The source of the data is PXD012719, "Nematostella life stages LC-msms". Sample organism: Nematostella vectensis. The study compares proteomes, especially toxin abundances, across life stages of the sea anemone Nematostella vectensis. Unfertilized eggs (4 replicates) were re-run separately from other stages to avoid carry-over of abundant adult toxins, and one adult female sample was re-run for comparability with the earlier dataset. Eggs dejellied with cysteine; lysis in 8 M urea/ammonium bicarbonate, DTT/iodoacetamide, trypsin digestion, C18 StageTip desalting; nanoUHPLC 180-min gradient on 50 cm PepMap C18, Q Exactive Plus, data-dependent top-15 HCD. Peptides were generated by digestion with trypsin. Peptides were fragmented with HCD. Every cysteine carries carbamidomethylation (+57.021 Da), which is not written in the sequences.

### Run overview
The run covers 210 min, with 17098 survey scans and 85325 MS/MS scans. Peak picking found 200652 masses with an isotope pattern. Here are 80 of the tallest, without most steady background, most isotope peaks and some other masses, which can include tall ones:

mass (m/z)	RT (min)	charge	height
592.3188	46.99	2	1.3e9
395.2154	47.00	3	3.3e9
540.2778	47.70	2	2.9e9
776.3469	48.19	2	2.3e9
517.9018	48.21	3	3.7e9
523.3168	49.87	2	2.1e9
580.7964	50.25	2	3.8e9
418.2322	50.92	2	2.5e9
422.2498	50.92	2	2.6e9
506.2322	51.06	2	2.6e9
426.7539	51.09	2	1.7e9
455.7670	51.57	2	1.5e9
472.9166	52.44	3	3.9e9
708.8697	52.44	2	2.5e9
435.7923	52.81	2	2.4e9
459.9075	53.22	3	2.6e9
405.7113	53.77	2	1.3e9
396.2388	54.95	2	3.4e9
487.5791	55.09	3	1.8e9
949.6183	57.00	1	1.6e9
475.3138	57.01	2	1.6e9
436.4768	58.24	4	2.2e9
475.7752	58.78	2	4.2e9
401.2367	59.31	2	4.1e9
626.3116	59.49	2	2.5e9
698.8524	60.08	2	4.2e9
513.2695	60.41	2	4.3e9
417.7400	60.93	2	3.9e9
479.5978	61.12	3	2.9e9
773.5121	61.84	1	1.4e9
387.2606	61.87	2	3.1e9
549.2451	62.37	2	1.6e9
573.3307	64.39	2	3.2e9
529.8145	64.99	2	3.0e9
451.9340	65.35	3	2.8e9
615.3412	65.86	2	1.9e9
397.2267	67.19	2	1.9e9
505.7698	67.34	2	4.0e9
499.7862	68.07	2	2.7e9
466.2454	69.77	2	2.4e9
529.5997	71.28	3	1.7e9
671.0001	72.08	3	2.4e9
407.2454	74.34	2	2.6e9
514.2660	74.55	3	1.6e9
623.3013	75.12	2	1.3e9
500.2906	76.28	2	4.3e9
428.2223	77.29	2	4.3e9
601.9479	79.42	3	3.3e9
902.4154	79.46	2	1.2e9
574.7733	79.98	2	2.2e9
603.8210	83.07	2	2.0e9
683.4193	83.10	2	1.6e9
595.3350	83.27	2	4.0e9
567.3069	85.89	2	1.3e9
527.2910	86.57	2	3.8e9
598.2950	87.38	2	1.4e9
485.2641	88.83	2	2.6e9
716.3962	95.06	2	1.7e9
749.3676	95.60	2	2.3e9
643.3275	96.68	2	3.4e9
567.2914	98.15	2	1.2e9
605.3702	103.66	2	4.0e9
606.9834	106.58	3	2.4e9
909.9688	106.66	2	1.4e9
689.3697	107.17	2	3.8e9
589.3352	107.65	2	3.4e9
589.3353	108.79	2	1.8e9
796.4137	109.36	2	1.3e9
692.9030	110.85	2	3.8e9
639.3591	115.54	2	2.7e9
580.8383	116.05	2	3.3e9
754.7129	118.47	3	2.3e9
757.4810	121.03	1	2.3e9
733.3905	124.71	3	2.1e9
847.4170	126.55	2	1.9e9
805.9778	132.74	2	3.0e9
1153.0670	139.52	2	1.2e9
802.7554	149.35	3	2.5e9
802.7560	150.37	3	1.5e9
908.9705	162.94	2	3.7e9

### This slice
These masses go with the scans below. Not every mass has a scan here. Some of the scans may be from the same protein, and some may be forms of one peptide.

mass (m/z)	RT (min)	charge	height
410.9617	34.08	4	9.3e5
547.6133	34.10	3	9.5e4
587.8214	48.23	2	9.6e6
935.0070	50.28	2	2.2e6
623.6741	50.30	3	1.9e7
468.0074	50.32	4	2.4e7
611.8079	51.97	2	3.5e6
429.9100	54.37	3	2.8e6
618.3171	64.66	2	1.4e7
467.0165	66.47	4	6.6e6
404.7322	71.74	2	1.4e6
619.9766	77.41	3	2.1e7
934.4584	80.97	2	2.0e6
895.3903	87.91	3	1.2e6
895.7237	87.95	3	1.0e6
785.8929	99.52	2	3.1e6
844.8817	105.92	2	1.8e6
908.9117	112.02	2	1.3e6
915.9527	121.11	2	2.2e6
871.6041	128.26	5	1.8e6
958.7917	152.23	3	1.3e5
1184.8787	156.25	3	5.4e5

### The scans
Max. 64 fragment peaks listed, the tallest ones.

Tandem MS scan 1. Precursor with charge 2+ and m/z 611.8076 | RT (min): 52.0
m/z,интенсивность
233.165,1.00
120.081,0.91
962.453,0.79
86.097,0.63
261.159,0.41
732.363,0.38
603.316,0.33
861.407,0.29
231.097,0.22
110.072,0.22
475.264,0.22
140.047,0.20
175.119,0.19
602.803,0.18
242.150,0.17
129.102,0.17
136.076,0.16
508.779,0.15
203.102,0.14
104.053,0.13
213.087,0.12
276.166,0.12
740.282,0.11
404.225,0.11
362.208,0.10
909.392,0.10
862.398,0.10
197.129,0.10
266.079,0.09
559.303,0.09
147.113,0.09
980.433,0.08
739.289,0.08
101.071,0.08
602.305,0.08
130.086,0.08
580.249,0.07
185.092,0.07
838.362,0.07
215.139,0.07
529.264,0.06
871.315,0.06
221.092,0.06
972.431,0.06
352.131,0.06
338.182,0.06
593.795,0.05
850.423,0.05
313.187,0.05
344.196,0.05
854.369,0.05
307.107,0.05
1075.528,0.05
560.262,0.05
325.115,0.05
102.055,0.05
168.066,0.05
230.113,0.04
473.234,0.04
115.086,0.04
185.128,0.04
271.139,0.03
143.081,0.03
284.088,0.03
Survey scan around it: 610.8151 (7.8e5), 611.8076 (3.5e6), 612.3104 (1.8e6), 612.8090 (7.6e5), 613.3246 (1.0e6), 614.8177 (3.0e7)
What each peak is:
  175.12 y1
  276.17 y2
  404.23 y3
  475.26 y4
  603.32 y5
  732.36 y6
  861.41 y7
  962.45 y8
  1075.53 y9
  261.16 b2
  362.21 b3
  529.26 y9-18^2+
  344.20 b3-18
  473.23 b4-18
  233.17 a2
  602.80 precursor-18^2+
  197.13 int LT-18
  203.10 int TE-28
  213.09 int TE-18
  215.14 int LT
  230.11 int QT
  231.10 int TE
  86.10 Imm-L/I
  101.07 Imm-Q
  102.06 Imm-E
  120.08 Imm-F
Hits: {"FLTEEQAQTR": 0.99}

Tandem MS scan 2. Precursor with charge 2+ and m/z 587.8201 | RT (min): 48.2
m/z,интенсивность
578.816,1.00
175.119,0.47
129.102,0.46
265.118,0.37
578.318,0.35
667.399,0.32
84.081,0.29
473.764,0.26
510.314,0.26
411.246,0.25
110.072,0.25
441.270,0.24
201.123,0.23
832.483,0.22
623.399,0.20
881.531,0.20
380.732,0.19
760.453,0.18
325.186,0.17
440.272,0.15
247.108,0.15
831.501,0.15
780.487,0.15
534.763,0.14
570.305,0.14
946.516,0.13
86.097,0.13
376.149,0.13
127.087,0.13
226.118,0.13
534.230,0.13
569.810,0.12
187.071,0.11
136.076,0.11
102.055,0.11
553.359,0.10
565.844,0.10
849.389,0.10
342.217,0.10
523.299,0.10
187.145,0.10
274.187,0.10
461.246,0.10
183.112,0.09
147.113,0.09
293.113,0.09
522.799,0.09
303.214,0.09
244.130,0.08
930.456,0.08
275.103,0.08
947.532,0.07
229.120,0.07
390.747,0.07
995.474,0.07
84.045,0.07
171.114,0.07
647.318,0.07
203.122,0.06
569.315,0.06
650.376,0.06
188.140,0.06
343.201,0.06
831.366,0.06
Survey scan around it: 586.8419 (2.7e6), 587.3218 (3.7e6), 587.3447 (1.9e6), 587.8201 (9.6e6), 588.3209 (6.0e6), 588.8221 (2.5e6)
What each peak is:
  175.12 y1
  274.19 y2
  411.25 y3
  510.31 y4
  623.40 y5
  760.45 y6
  380.73 y6^2+
  946.52 y8
  473.76 y8^2+
  523.30 y9^2+
  229.12 b2
  534.23 b5-18
  647.32 b6-18
  102.06 a1
  201.12 a2
  578.82 precursor-18^2+
  84.05 Imm-E-18
  86.10 Imm-L/I
  110.07 Imm-H
Hits: {"EVGEHLVHVR": 0.99}

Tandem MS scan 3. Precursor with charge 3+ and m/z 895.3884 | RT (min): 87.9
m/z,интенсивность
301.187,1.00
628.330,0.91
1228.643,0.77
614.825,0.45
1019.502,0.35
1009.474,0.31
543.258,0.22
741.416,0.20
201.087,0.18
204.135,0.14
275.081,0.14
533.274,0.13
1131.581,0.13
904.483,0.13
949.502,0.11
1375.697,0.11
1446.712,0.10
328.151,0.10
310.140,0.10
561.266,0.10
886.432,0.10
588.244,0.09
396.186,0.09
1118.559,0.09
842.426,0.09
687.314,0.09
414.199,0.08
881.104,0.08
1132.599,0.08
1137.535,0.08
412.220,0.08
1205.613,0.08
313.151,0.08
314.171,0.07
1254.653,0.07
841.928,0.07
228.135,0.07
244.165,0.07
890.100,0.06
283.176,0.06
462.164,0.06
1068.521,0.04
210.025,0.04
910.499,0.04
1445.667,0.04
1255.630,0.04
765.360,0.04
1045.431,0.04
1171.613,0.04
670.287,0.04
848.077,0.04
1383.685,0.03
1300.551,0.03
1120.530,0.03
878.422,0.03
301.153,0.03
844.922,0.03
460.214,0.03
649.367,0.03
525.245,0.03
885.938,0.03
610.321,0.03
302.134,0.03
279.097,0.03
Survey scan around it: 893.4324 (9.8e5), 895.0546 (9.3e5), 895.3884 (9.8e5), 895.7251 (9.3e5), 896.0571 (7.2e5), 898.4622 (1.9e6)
What each peak is:
  204.14 y2
  301.19 y3
  628.33 y6
  741.42 y7
  904.48 y8
  1019.50 y9
  1118.56 y10
  1205.61 y11
  201.09 b2
  314.17 b3
  588.24 b5
  687.31 b6
  1045.43 b9
  283.18 y3-18
  412.22 y4-18
  610.32 y6-18
  670.29 b6-17
  228.14 int IN
  275.08 int NC
  279.10 int DY
  302.13 int SVD
  310.14 int PTE-18
  328.15 int PTE
  462.16 int CSVD
Hits: {"AEINCVDNEDGTCSVDYLPTEPGK via the M+1 peak": 0.98}

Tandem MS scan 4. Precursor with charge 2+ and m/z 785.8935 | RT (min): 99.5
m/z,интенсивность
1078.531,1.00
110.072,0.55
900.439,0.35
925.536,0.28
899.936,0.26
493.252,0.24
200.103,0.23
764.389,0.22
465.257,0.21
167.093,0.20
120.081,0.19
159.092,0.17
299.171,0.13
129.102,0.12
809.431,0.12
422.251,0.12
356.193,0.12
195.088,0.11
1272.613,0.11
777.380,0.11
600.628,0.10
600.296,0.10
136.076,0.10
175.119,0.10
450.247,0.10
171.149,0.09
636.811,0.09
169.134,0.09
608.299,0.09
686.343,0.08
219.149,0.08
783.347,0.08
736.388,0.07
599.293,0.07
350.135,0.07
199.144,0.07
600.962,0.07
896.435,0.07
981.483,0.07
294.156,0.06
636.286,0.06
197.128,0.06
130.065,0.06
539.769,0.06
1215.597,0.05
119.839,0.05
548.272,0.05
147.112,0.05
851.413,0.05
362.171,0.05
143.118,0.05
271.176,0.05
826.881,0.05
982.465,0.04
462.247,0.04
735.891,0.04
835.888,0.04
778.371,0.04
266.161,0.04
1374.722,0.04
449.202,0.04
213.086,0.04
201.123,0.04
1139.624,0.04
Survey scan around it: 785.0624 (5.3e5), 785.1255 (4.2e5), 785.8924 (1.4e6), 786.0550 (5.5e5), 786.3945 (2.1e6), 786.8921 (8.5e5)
What each peak is:
  175.12 y1
  462.25 y3
  809.43 y6
  981.48 y8
  1078.53 y9
  539.77 y9^2+
  1215.60 y10
  608.30 y10^2+
  1272.61 y11
  636.81 y11^2+
  686.34 y12^2+
  200.10 b2
  299.17 b3
  356.19 b4
  493.25 b5
  599.29 y10-18^2+
  271.18 a3
  465.26 a5
  777.38 precursor-17^2+
  167.09 int GH-28
  171.15 int VV-28
  195.09 int GH
  199.14 int VV
  201.12 int TV
  294.16 int VGH
  110.07 Imm-H
  120.08 Imm-F
  159.09 Imm-W
Hits: {"[+43.0058]-GVVGHPGDFTVWTR": 0.85}

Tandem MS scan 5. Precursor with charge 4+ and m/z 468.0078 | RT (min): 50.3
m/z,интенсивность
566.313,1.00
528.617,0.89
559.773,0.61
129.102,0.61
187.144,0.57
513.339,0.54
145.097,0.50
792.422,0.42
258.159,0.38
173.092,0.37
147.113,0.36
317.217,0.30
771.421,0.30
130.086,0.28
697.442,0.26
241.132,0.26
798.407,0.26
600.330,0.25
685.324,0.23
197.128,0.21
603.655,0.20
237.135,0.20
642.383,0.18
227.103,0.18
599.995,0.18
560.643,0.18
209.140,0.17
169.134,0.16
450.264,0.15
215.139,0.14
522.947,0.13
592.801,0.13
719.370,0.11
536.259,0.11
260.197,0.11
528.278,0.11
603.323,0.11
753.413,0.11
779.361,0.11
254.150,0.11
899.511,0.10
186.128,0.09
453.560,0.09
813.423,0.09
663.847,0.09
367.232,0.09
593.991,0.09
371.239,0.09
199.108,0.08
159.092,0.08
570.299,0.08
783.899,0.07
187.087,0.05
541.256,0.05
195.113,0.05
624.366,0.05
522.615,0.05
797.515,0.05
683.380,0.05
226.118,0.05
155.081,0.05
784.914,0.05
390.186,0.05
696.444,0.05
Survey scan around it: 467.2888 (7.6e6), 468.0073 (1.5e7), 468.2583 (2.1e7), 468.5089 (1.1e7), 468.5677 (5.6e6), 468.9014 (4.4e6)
What each peak is:
  147.11 y1
  260.20 y2
  317.22 y3
  513.34 y5
  642.38 y6
  771.42 y7
  899.51 y8
  450.26 y8^2+
  663.85 y12^2+
  792.42 y14^2+
  528.62 y14^3+
  566.31 y15^3+
  600.00 y16^3+
  173.09 b2
  129.10 y1-18
  130.09 y1-17
  624.37 y6-18
  753.41 y7-18
  155.08 b2-18
  145.10 a2
  169.13 int PV-28
  187.14 int TI-28
  197.13 int PV
  199.11 int EP-28
  215.14 int TI
  227.10 int EP
  254.15 int PVG
  367.23 int PVGL
  371.24 int ITR
  600.33 y16^3+ iso1
Hits: {"ATITRPNTDKEEPVGLK": 0.99}

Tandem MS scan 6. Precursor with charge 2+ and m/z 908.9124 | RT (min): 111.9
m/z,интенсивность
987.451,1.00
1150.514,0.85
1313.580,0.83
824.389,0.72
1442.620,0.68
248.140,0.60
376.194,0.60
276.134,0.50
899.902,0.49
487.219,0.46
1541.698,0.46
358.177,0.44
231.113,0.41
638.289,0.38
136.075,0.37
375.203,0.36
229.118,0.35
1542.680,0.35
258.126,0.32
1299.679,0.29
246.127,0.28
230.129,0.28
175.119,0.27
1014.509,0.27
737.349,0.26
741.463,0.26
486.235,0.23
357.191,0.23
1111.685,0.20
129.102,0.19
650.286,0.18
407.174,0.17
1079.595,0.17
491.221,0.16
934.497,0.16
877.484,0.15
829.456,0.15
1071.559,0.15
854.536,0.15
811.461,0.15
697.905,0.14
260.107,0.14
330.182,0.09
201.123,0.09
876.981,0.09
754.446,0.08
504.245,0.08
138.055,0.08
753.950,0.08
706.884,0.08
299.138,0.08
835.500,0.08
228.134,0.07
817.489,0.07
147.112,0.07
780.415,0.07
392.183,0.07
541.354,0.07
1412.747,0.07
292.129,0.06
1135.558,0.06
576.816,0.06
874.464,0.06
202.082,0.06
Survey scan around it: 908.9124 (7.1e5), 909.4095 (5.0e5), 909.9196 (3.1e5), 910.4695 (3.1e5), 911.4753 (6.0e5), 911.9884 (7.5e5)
What each peak is:
  175.12 y1
  376.19 y3
  491.22 y4
  638.29 y5
  824.39 y7
  987.45 y8
  1150.51 y9
  1313.58 y10
  1442.62 y11
  1541.70 y12
  276.13 b2
  375.20 b3
  504.25 b4
  258.13 b2-18
  357.19 b3-18
  358.18 b3-17
  486.24 b4-18
  487.22 b4-17
  650.29 b5-17
  248.14 a2
  899.90 precursor-18^2+
  201.12 int VE-28
  202.08 int SN
  229.12 int VE
  392.18 int VEY
  136.08 Imm-Y
Hits: {"QFVEYYYSVFDSNR": 0.99}

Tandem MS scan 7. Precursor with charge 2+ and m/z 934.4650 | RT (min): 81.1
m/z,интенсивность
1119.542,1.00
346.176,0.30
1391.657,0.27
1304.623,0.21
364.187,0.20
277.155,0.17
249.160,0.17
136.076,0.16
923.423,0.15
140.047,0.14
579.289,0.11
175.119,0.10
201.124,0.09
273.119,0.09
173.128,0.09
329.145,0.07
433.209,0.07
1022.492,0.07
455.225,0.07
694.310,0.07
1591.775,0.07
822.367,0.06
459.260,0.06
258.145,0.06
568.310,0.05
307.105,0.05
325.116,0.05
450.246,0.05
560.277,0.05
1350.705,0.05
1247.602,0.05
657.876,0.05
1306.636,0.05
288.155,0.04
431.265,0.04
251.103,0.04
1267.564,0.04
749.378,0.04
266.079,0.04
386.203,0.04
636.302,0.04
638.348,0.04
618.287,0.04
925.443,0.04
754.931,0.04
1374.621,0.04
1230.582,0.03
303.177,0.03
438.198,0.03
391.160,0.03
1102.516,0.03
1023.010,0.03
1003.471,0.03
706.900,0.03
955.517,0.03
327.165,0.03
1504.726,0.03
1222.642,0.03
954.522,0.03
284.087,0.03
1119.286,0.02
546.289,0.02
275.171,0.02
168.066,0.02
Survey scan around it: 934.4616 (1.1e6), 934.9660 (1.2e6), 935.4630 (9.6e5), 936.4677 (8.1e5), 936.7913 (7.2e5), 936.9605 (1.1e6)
What each peak is:
  175.12 y1
  303.18 y2
  450.25 y3
  579.29 y4
  694.31 y5
  822.37 y6
  923.42 y7
  1022.49 y8
  1119.54 y9
  560.28 y9^2+
  1247.60 y10
  1304.62 y11
  1391.66 y12
  1504.73 y13
  1591.78 y14
  277.16 b2
  364.19 b3
  749.38 b7
  1102.52 y9-17
  1230.58 y10-17
  1374.62 y12-17
  346.18 b3-18
  459.26 b4-18
  546.29 b5-18
  249.16 a2
  173.13 int SI-28
  201.12 int SI
  251.10 int YS
  258.15 int ISG
  273.12 int SGQ
  288.16 int SIS
  386.20 int ISGQ
  136.08 Imm-Y
Hits: {"IYSISGQPVTQDEFQR": 0.99}

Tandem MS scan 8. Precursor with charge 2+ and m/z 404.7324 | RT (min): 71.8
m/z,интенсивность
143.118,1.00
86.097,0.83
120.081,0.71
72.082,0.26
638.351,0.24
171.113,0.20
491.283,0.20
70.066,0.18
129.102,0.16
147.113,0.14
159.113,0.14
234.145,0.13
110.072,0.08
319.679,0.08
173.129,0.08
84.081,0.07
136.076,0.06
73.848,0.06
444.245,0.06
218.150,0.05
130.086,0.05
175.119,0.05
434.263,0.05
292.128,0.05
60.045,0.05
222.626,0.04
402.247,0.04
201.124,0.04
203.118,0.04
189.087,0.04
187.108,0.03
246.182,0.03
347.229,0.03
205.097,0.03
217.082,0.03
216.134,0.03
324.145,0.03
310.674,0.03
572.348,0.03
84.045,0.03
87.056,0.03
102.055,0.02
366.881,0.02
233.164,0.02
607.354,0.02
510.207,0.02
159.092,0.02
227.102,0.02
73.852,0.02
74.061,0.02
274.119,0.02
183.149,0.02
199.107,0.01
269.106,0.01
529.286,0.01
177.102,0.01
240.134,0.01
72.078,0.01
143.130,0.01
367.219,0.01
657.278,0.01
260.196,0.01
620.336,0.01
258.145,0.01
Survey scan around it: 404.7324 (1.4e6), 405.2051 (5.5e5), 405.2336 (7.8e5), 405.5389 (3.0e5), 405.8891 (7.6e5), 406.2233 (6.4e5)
What each peak is:
  147.11 y1
  234.15 y2
  347.23 y3
  434.26 y4
  491.28 y5
  638.35 y6
  319.68 y6^2+
  171.11 b2
  129.10 y1-18
  130.09 y1-17
  216.13 y2-18
  620.34 y6-18
  310.67 y6-18^2+
  367.22 y7-18^2+
  143.12 a2
  173.13 int SL-28
  177.10 int FG-28
  201.12 int SL
  205.10 int FG
  240.13 int GSL-18
  258.15 int GSL
  274.12 int FGS-18
  292.13 int FGS
  60.05 Imm-S
  84.08 Imm-K-17
  86.10 Imm-L/I
  120.08 Imm-F
Hits: {"GLFGSLSK": 0.99}

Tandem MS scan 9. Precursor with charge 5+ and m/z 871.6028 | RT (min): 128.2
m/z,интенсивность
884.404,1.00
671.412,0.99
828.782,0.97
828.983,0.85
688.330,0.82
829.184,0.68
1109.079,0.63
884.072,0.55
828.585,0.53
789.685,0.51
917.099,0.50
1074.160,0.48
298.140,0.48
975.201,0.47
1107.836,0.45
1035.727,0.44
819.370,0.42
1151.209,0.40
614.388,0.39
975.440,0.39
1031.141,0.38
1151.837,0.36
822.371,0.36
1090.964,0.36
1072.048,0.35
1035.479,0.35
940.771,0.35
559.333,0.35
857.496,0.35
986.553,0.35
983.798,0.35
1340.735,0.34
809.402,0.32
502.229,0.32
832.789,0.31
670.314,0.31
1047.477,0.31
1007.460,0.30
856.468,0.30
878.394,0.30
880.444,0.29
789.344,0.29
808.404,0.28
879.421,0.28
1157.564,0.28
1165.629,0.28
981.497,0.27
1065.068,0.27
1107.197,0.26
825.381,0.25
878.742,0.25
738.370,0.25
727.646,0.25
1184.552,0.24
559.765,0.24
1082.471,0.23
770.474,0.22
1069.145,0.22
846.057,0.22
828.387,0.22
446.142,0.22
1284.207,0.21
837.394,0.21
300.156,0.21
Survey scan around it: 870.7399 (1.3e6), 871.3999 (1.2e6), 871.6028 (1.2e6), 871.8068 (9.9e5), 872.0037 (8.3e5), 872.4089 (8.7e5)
What each peak is:
  559.33 y4
  688.33 y11^2+
  1090.96 y17^2+
  727.65 y17^3+
  789.34 y19^3+
  822.37 y20^3+
  846.06 y21^3+
  884.07 y22^3+
  917.10 y23^3+
  940.77 y24^3+
  983.80 y25^3+
  1007.46 y26^3+
  1031.14 y27^3+
  1074.16 y28^3+
  1107.20 y29^3+
  828.39 y37^5+
  1047.48 y8-18
  1082.47 y17-17^2+
  884.40 b9-18
  300.16 int VEA
  502.23 int PGSPY
  789.69 y19^3+ iso1
  828.59 y37^5+ iso1
  828.78 y37^5+ iso2
  828.98 y37^5+ iso3
Hits: {"DVPGSPYSVMVEAAEAVNAVGKPCDCCLPGRFDEDDLRR via the M+2 peak": 0.80, "DVPGSPYSVMVEAAEAVN[+0.9840]AVGKPCDCCLPGRFDEDDLRR via the M+1 peak": 0.10}

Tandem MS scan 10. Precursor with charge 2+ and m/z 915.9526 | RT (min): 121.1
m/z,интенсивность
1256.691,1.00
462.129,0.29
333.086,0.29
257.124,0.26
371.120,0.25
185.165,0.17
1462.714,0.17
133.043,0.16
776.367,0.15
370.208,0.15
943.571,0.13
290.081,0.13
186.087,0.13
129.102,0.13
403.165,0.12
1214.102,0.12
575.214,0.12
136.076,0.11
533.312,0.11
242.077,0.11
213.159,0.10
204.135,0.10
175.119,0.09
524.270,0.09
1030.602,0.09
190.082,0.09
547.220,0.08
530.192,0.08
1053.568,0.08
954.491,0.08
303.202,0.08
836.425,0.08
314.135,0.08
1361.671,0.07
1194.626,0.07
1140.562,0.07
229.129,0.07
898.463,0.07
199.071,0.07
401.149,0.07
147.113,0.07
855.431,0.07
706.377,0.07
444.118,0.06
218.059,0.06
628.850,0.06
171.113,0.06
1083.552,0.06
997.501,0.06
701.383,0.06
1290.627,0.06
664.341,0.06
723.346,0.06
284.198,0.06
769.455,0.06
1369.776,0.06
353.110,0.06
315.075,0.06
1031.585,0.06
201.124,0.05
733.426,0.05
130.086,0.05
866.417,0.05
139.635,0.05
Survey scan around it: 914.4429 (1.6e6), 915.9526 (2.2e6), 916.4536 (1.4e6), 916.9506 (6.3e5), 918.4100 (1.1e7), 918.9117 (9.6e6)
What each peak is:
  147.11 y1
  204.14 y2
  303.20 y3
  533.31 y5
  733.43 y7
  943.57 y9
  1030.60 y10
  1256.69 y12
  628.85 y12^2+
  1369.78 y13
  333.09 b3
  462.13 b4
  575.21 b5
  129.10 y1-18
  130.09 y1-17
  315.08 b3-18
  444.12 b4-18
  547.22 a5
  314.14 int PES
  403.17 int CEL
  524.27 int PESPI
  133.04 Imm-C(cam)
Hits: {"DGCELPESPISIMVVGK": 0.99}

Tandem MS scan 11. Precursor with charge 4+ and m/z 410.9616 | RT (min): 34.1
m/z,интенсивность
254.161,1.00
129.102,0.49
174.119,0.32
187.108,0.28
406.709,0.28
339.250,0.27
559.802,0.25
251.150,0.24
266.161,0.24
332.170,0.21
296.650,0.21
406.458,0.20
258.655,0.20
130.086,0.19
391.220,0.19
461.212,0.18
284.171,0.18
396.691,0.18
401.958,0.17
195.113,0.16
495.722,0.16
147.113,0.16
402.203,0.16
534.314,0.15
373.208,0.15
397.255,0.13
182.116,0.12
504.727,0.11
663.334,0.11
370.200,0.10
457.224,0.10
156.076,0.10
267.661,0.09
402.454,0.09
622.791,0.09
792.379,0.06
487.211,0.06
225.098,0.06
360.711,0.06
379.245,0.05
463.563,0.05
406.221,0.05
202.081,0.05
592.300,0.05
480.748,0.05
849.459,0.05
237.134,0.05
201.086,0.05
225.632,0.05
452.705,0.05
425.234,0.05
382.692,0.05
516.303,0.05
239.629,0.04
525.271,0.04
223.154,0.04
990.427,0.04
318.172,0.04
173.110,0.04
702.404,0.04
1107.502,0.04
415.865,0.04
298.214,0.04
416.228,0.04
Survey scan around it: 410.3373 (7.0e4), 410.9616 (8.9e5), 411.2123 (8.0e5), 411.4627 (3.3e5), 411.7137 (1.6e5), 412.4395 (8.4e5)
What each peak is:
  147.11 y1
  284.17 y2
  397.26 y3
  534.31 y4
  267.66 y4^2+
  360.71 y6^2+
  849.46 y7
  425.23 y7^2+
  525.27 y9^2+
  254.16 b2
  391.22 b3
  239.63 b4^2+
  592.30 b5
  296.65 b5^2+
  663.33 b6
  332.17 b6^2+
  792.38 b7
  396.69 b7^2+
  461.21 b8^2+
  504.73 b9^2+
  622.79 b11^2+
  129.10 y1-18
  130.09 y1-17
  266.16 y2-18
  379.25 y3-18
  516.30 y4-18
  702.40 y6-18
  416.23 y7-18^2+
  480.75 y8-18^2+
  237.13 b2-17
  373.21 b3-18
  187.11 b3-18^2+
  495.72 b9-18^2+
  406.46 precursor-18^4+
  406.71 precursor-17^4+
  201.09 int AE
  202.08 int SN
  223.15 int HL-28
  225.10 int HS
  251.15 int HL
Hits: {"RPHSNAEESVHLHK": 0.99}

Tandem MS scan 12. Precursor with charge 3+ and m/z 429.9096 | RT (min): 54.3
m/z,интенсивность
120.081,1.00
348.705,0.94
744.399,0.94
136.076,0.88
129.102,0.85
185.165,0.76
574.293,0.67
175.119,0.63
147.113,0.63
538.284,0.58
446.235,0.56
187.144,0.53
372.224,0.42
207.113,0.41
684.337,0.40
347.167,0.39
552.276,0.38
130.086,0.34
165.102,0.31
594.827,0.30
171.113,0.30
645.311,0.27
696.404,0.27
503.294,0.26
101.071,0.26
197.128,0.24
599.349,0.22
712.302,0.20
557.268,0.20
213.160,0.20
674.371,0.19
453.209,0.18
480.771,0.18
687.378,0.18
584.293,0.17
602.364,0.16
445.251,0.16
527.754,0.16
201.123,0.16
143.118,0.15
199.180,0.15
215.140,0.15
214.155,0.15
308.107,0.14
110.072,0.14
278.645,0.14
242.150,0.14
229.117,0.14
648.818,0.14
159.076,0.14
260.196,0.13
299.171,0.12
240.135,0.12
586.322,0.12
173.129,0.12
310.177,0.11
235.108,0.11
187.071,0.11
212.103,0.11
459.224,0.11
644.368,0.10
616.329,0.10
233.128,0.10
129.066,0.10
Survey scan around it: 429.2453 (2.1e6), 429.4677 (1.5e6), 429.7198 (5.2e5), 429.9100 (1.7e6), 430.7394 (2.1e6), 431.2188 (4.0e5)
What each peak is:
  147.11 y1
  260.20 y2
  187.14 y3^2+
  674.37 y6
  445.25 y8^2+
  480.77 y9^2+
  538.28 y10^2+
  594.83 y11^2+
  213.16 b2
  129.10 y1-18
  130.09 y1-17
  310.18 b3-18
  185.17 a2
Hits: {"VLDASKDGEILK": 0.99}

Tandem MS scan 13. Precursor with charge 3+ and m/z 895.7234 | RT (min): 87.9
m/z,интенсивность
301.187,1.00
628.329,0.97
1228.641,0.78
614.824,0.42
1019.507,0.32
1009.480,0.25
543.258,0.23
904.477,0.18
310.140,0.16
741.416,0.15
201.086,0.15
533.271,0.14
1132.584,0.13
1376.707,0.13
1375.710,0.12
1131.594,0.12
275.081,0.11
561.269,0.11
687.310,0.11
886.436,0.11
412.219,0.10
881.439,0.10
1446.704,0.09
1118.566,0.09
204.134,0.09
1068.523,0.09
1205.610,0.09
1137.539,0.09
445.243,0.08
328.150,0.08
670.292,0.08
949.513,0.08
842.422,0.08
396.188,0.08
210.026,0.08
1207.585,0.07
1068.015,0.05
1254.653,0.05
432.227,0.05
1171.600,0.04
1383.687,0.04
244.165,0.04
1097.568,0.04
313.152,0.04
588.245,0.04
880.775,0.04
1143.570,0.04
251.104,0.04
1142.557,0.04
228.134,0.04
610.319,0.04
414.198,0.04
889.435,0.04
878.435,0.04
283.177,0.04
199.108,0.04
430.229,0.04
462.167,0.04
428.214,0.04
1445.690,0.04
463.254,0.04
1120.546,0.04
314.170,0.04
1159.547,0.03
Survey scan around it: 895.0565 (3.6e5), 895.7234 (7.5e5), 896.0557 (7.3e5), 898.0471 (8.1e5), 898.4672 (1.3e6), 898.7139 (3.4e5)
What each peak is:
  204.13 y2
  301.19 y3
  430.23 y4
  628.33 y6
  741.42 y7
  904.48 y8
  1019.51 y9
  1118.57 y10
  1205.61 y11
  201.09 b2
  314.17 b3
  428.21 b4
  588.25 b5
  687.31 b6
  283.18 y3-18
  412.22 y4-18
  610.32 y6-18
  670.29 b6-17
  199.11 int PT
  228.13 int IN
  275.08 int NC
  310.14 int PTE-18
  328.15 int PTE
  462.17 int CSVD
Hits: {"AEINCVDNEDGTCSVDYLPTEPGK via the M+2 peak": 0.95}

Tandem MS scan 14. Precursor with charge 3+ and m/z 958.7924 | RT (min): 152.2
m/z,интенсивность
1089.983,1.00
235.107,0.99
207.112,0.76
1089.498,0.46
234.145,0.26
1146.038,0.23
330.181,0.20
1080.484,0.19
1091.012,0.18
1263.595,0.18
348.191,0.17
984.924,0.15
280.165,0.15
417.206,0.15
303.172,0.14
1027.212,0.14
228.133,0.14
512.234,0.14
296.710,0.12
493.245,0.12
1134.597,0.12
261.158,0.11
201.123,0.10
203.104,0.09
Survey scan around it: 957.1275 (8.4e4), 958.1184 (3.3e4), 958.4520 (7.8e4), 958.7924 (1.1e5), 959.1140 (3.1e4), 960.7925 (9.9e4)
What each peak is: -
Hits: unknown

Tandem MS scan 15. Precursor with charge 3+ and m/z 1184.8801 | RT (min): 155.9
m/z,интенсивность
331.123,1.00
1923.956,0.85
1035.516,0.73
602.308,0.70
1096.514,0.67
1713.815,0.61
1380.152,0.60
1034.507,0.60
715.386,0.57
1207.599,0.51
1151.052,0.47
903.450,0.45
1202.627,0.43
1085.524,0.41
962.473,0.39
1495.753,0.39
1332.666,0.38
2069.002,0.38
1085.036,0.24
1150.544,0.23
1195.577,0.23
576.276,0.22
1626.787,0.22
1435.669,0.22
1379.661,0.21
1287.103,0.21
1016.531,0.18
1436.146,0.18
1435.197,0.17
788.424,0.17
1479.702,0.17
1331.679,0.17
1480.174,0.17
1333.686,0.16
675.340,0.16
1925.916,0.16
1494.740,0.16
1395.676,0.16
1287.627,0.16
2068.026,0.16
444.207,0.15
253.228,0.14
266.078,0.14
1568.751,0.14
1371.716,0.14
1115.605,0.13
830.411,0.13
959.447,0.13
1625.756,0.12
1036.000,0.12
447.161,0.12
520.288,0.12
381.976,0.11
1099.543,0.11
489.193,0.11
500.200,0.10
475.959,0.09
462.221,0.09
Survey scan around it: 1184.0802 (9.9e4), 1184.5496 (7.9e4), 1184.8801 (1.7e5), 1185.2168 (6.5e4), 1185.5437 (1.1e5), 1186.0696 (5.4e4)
What each peak is:
  602.31 y5
  715.39 y6
  830.41 y7
  959.45 y8
  1096.51 y9
  1195.58 y10
  1395.68 y12
  2068.03 y18
  1034.51 y18^2+
  1085.04 y19^2+
  1150.54 y20^2+
  1287.10 y22^2+
  1379.66 y24^2+
  447.16 int ASCQ
  1151.05 y20^2+ iso1
  1380.15 y24^2+ iso1
Hits: {"FASCQAQGQCLMTPADFLESIVHEDLPGWSR via the M+2 peak": 0.80}

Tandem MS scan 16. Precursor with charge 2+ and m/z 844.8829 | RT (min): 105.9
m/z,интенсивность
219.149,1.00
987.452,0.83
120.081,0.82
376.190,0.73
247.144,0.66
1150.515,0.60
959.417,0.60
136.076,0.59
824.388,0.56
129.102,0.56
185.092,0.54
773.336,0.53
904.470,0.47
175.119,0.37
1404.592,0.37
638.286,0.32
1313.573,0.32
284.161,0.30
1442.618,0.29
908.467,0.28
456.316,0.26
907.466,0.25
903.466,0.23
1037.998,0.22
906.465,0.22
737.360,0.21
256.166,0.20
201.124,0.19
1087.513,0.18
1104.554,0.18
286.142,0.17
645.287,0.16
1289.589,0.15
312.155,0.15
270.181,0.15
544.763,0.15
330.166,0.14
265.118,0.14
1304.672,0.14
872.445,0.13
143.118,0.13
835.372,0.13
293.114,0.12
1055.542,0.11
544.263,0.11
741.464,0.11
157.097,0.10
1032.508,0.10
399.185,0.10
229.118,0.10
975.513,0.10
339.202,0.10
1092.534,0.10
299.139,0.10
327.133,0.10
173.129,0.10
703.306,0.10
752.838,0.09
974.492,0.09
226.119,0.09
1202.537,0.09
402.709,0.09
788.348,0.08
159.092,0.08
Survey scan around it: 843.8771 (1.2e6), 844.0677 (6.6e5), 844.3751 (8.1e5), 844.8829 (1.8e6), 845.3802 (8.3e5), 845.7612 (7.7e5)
Compared with scan 6, the neutral mass is about 128.06 Da lighter. Recurring here: that scan's y1, y5, y7, y8, y9 and y11. Moved by the same mass: scan 6's b3 to 247.14 (b2 here), b4 to 376.19 (b3 here).
What each peak is:
  175.12 y1
  638.29 y5
  737.36 y6
  824.39 y7
  987.45 y8
  1150.52 y9
  1442.62 y11
  247.14 b2
  376.19 b3
  1313.57 b10
  219.15 a2
  201.12 int VE-28
  229.12 int VE
  265.12 int EY-28
  293.11 int EY
  299.14 int YY-28
  327.13 int YY
  120.08 Imm-F
  136.08 Imm-Y
Hits: {"FVEYYYSVFDSNR": 0.99}

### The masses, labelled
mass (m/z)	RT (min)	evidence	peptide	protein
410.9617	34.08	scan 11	RPHSNAEESVHLHK	Calponin-homology (CH) domain-containing protein (A7RNL3)
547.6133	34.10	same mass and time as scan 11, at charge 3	RPHSNAEESVHLHK	Calponin-homology (CH) domain-containing protein (A7RNL3)
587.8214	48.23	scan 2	EVGEHLVHVR	Calponin-homology (CH) domain-containing protein (A7RNL3)
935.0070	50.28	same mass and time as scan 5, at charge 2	ATITRPNTDKEEPVGLK	Calponin-homology (CH) domain-containing protein (A7RNL3)
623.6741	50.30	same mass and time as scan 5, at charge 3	ATITRPNTDKEEPVGLK	Calponin-homology (CH) domain-containing protein (A7RNL3)
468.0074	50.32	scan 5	ATITRPNTDKEEPVGLK	Calponin-homology (CH) domain-containing protein (A7RNL3)
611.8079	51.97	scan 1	FLTEEQAQTR	PX domain-containing protein (A7SS20)
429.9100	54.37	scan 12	VLDASKDGEILK	PX domain-containing protein (A7SS20)
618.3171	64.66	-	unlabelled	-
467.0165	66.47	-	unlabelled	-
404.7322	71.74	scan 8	GLFGSLSK	PX domain-containing protein (A7SS20)
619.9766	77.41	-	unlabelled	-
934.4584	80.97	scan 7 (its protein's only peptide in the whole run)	IYSISGQPVTQDEFQR	EF-hand domain-containing protein (A7SE58) (rests on one peptide)
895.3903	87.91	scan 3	AEINCVDNEDGTCSVDYLPTEPGK via the M+1 peak	Calponin-homology (CH) domain-containing protein (A7RNL3)
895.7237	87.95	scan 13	AEINCVDNEDGTCSVDYLPTEPGK via the M+2 peak	Calponin-homology (CH) domain-containing protein (A7RNL3)
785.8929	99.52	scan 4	[+43.0058]-GVVGHPGDFTVWTR	Calponin-homology (CH) domain-containing protein (A7RNL3)
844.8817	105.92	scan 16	FVEYYYSVFDSNR	Nuclear transport factor 2 (A7SAM4)
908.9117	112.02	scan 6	QFVEYYYSVFDSNR	Nuclear transport factor 2 (A7SAM4)
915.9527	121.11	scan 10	DGCELPESPISIMVVGK	Calponin-homology (CH) domain-containing protein (A7RNL3)
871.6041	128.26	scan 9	DVPGSPYSVMVEAAEAVNAVGKPCDCCLPGRFDEDDLRR via the M+2 peak (uncertain)	Calponin-homology (CH) domain-containing protein (A7RNL3)
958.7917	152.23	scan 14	unlabelled	-
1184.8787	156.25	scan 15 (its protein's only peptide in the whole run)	FASCQAQGQCLMTPADFLESIVHEDLPGWSR via the M+2 peak (uncertain)	EF-hand domain-containing protein (A7SE58), if the peptide is right (rests on one peptide)

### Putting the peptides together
- Scans 1, 8 and 12: 3 peptides of PX domain-containing protein (NEMVEDRAFT_v1g247042, A7SS20). These scans cover residues 70-81, 188-197 and 203-210 of its 426 residues.
- Scans 2, 3, 4, 5, 9, 10, 11 and 13: 7 peptides of Calponin-homology (CH) domain-containing protein (NEMVEDRAFT_v1g239614, A7RNL3). These scans cover residues 2278-2291, 2363-2379, 2482-2491, 2493-2509, 2589-2627, 2823-2846 and 3000-3013 of its 3367 residues.
- Scans 6 and 16: 2 peptides of Nuclear transport factor 2 (NEMVEDRAFT_v1g111102, A7SAM4). These scans cover residues 11-24 of its 125 residues.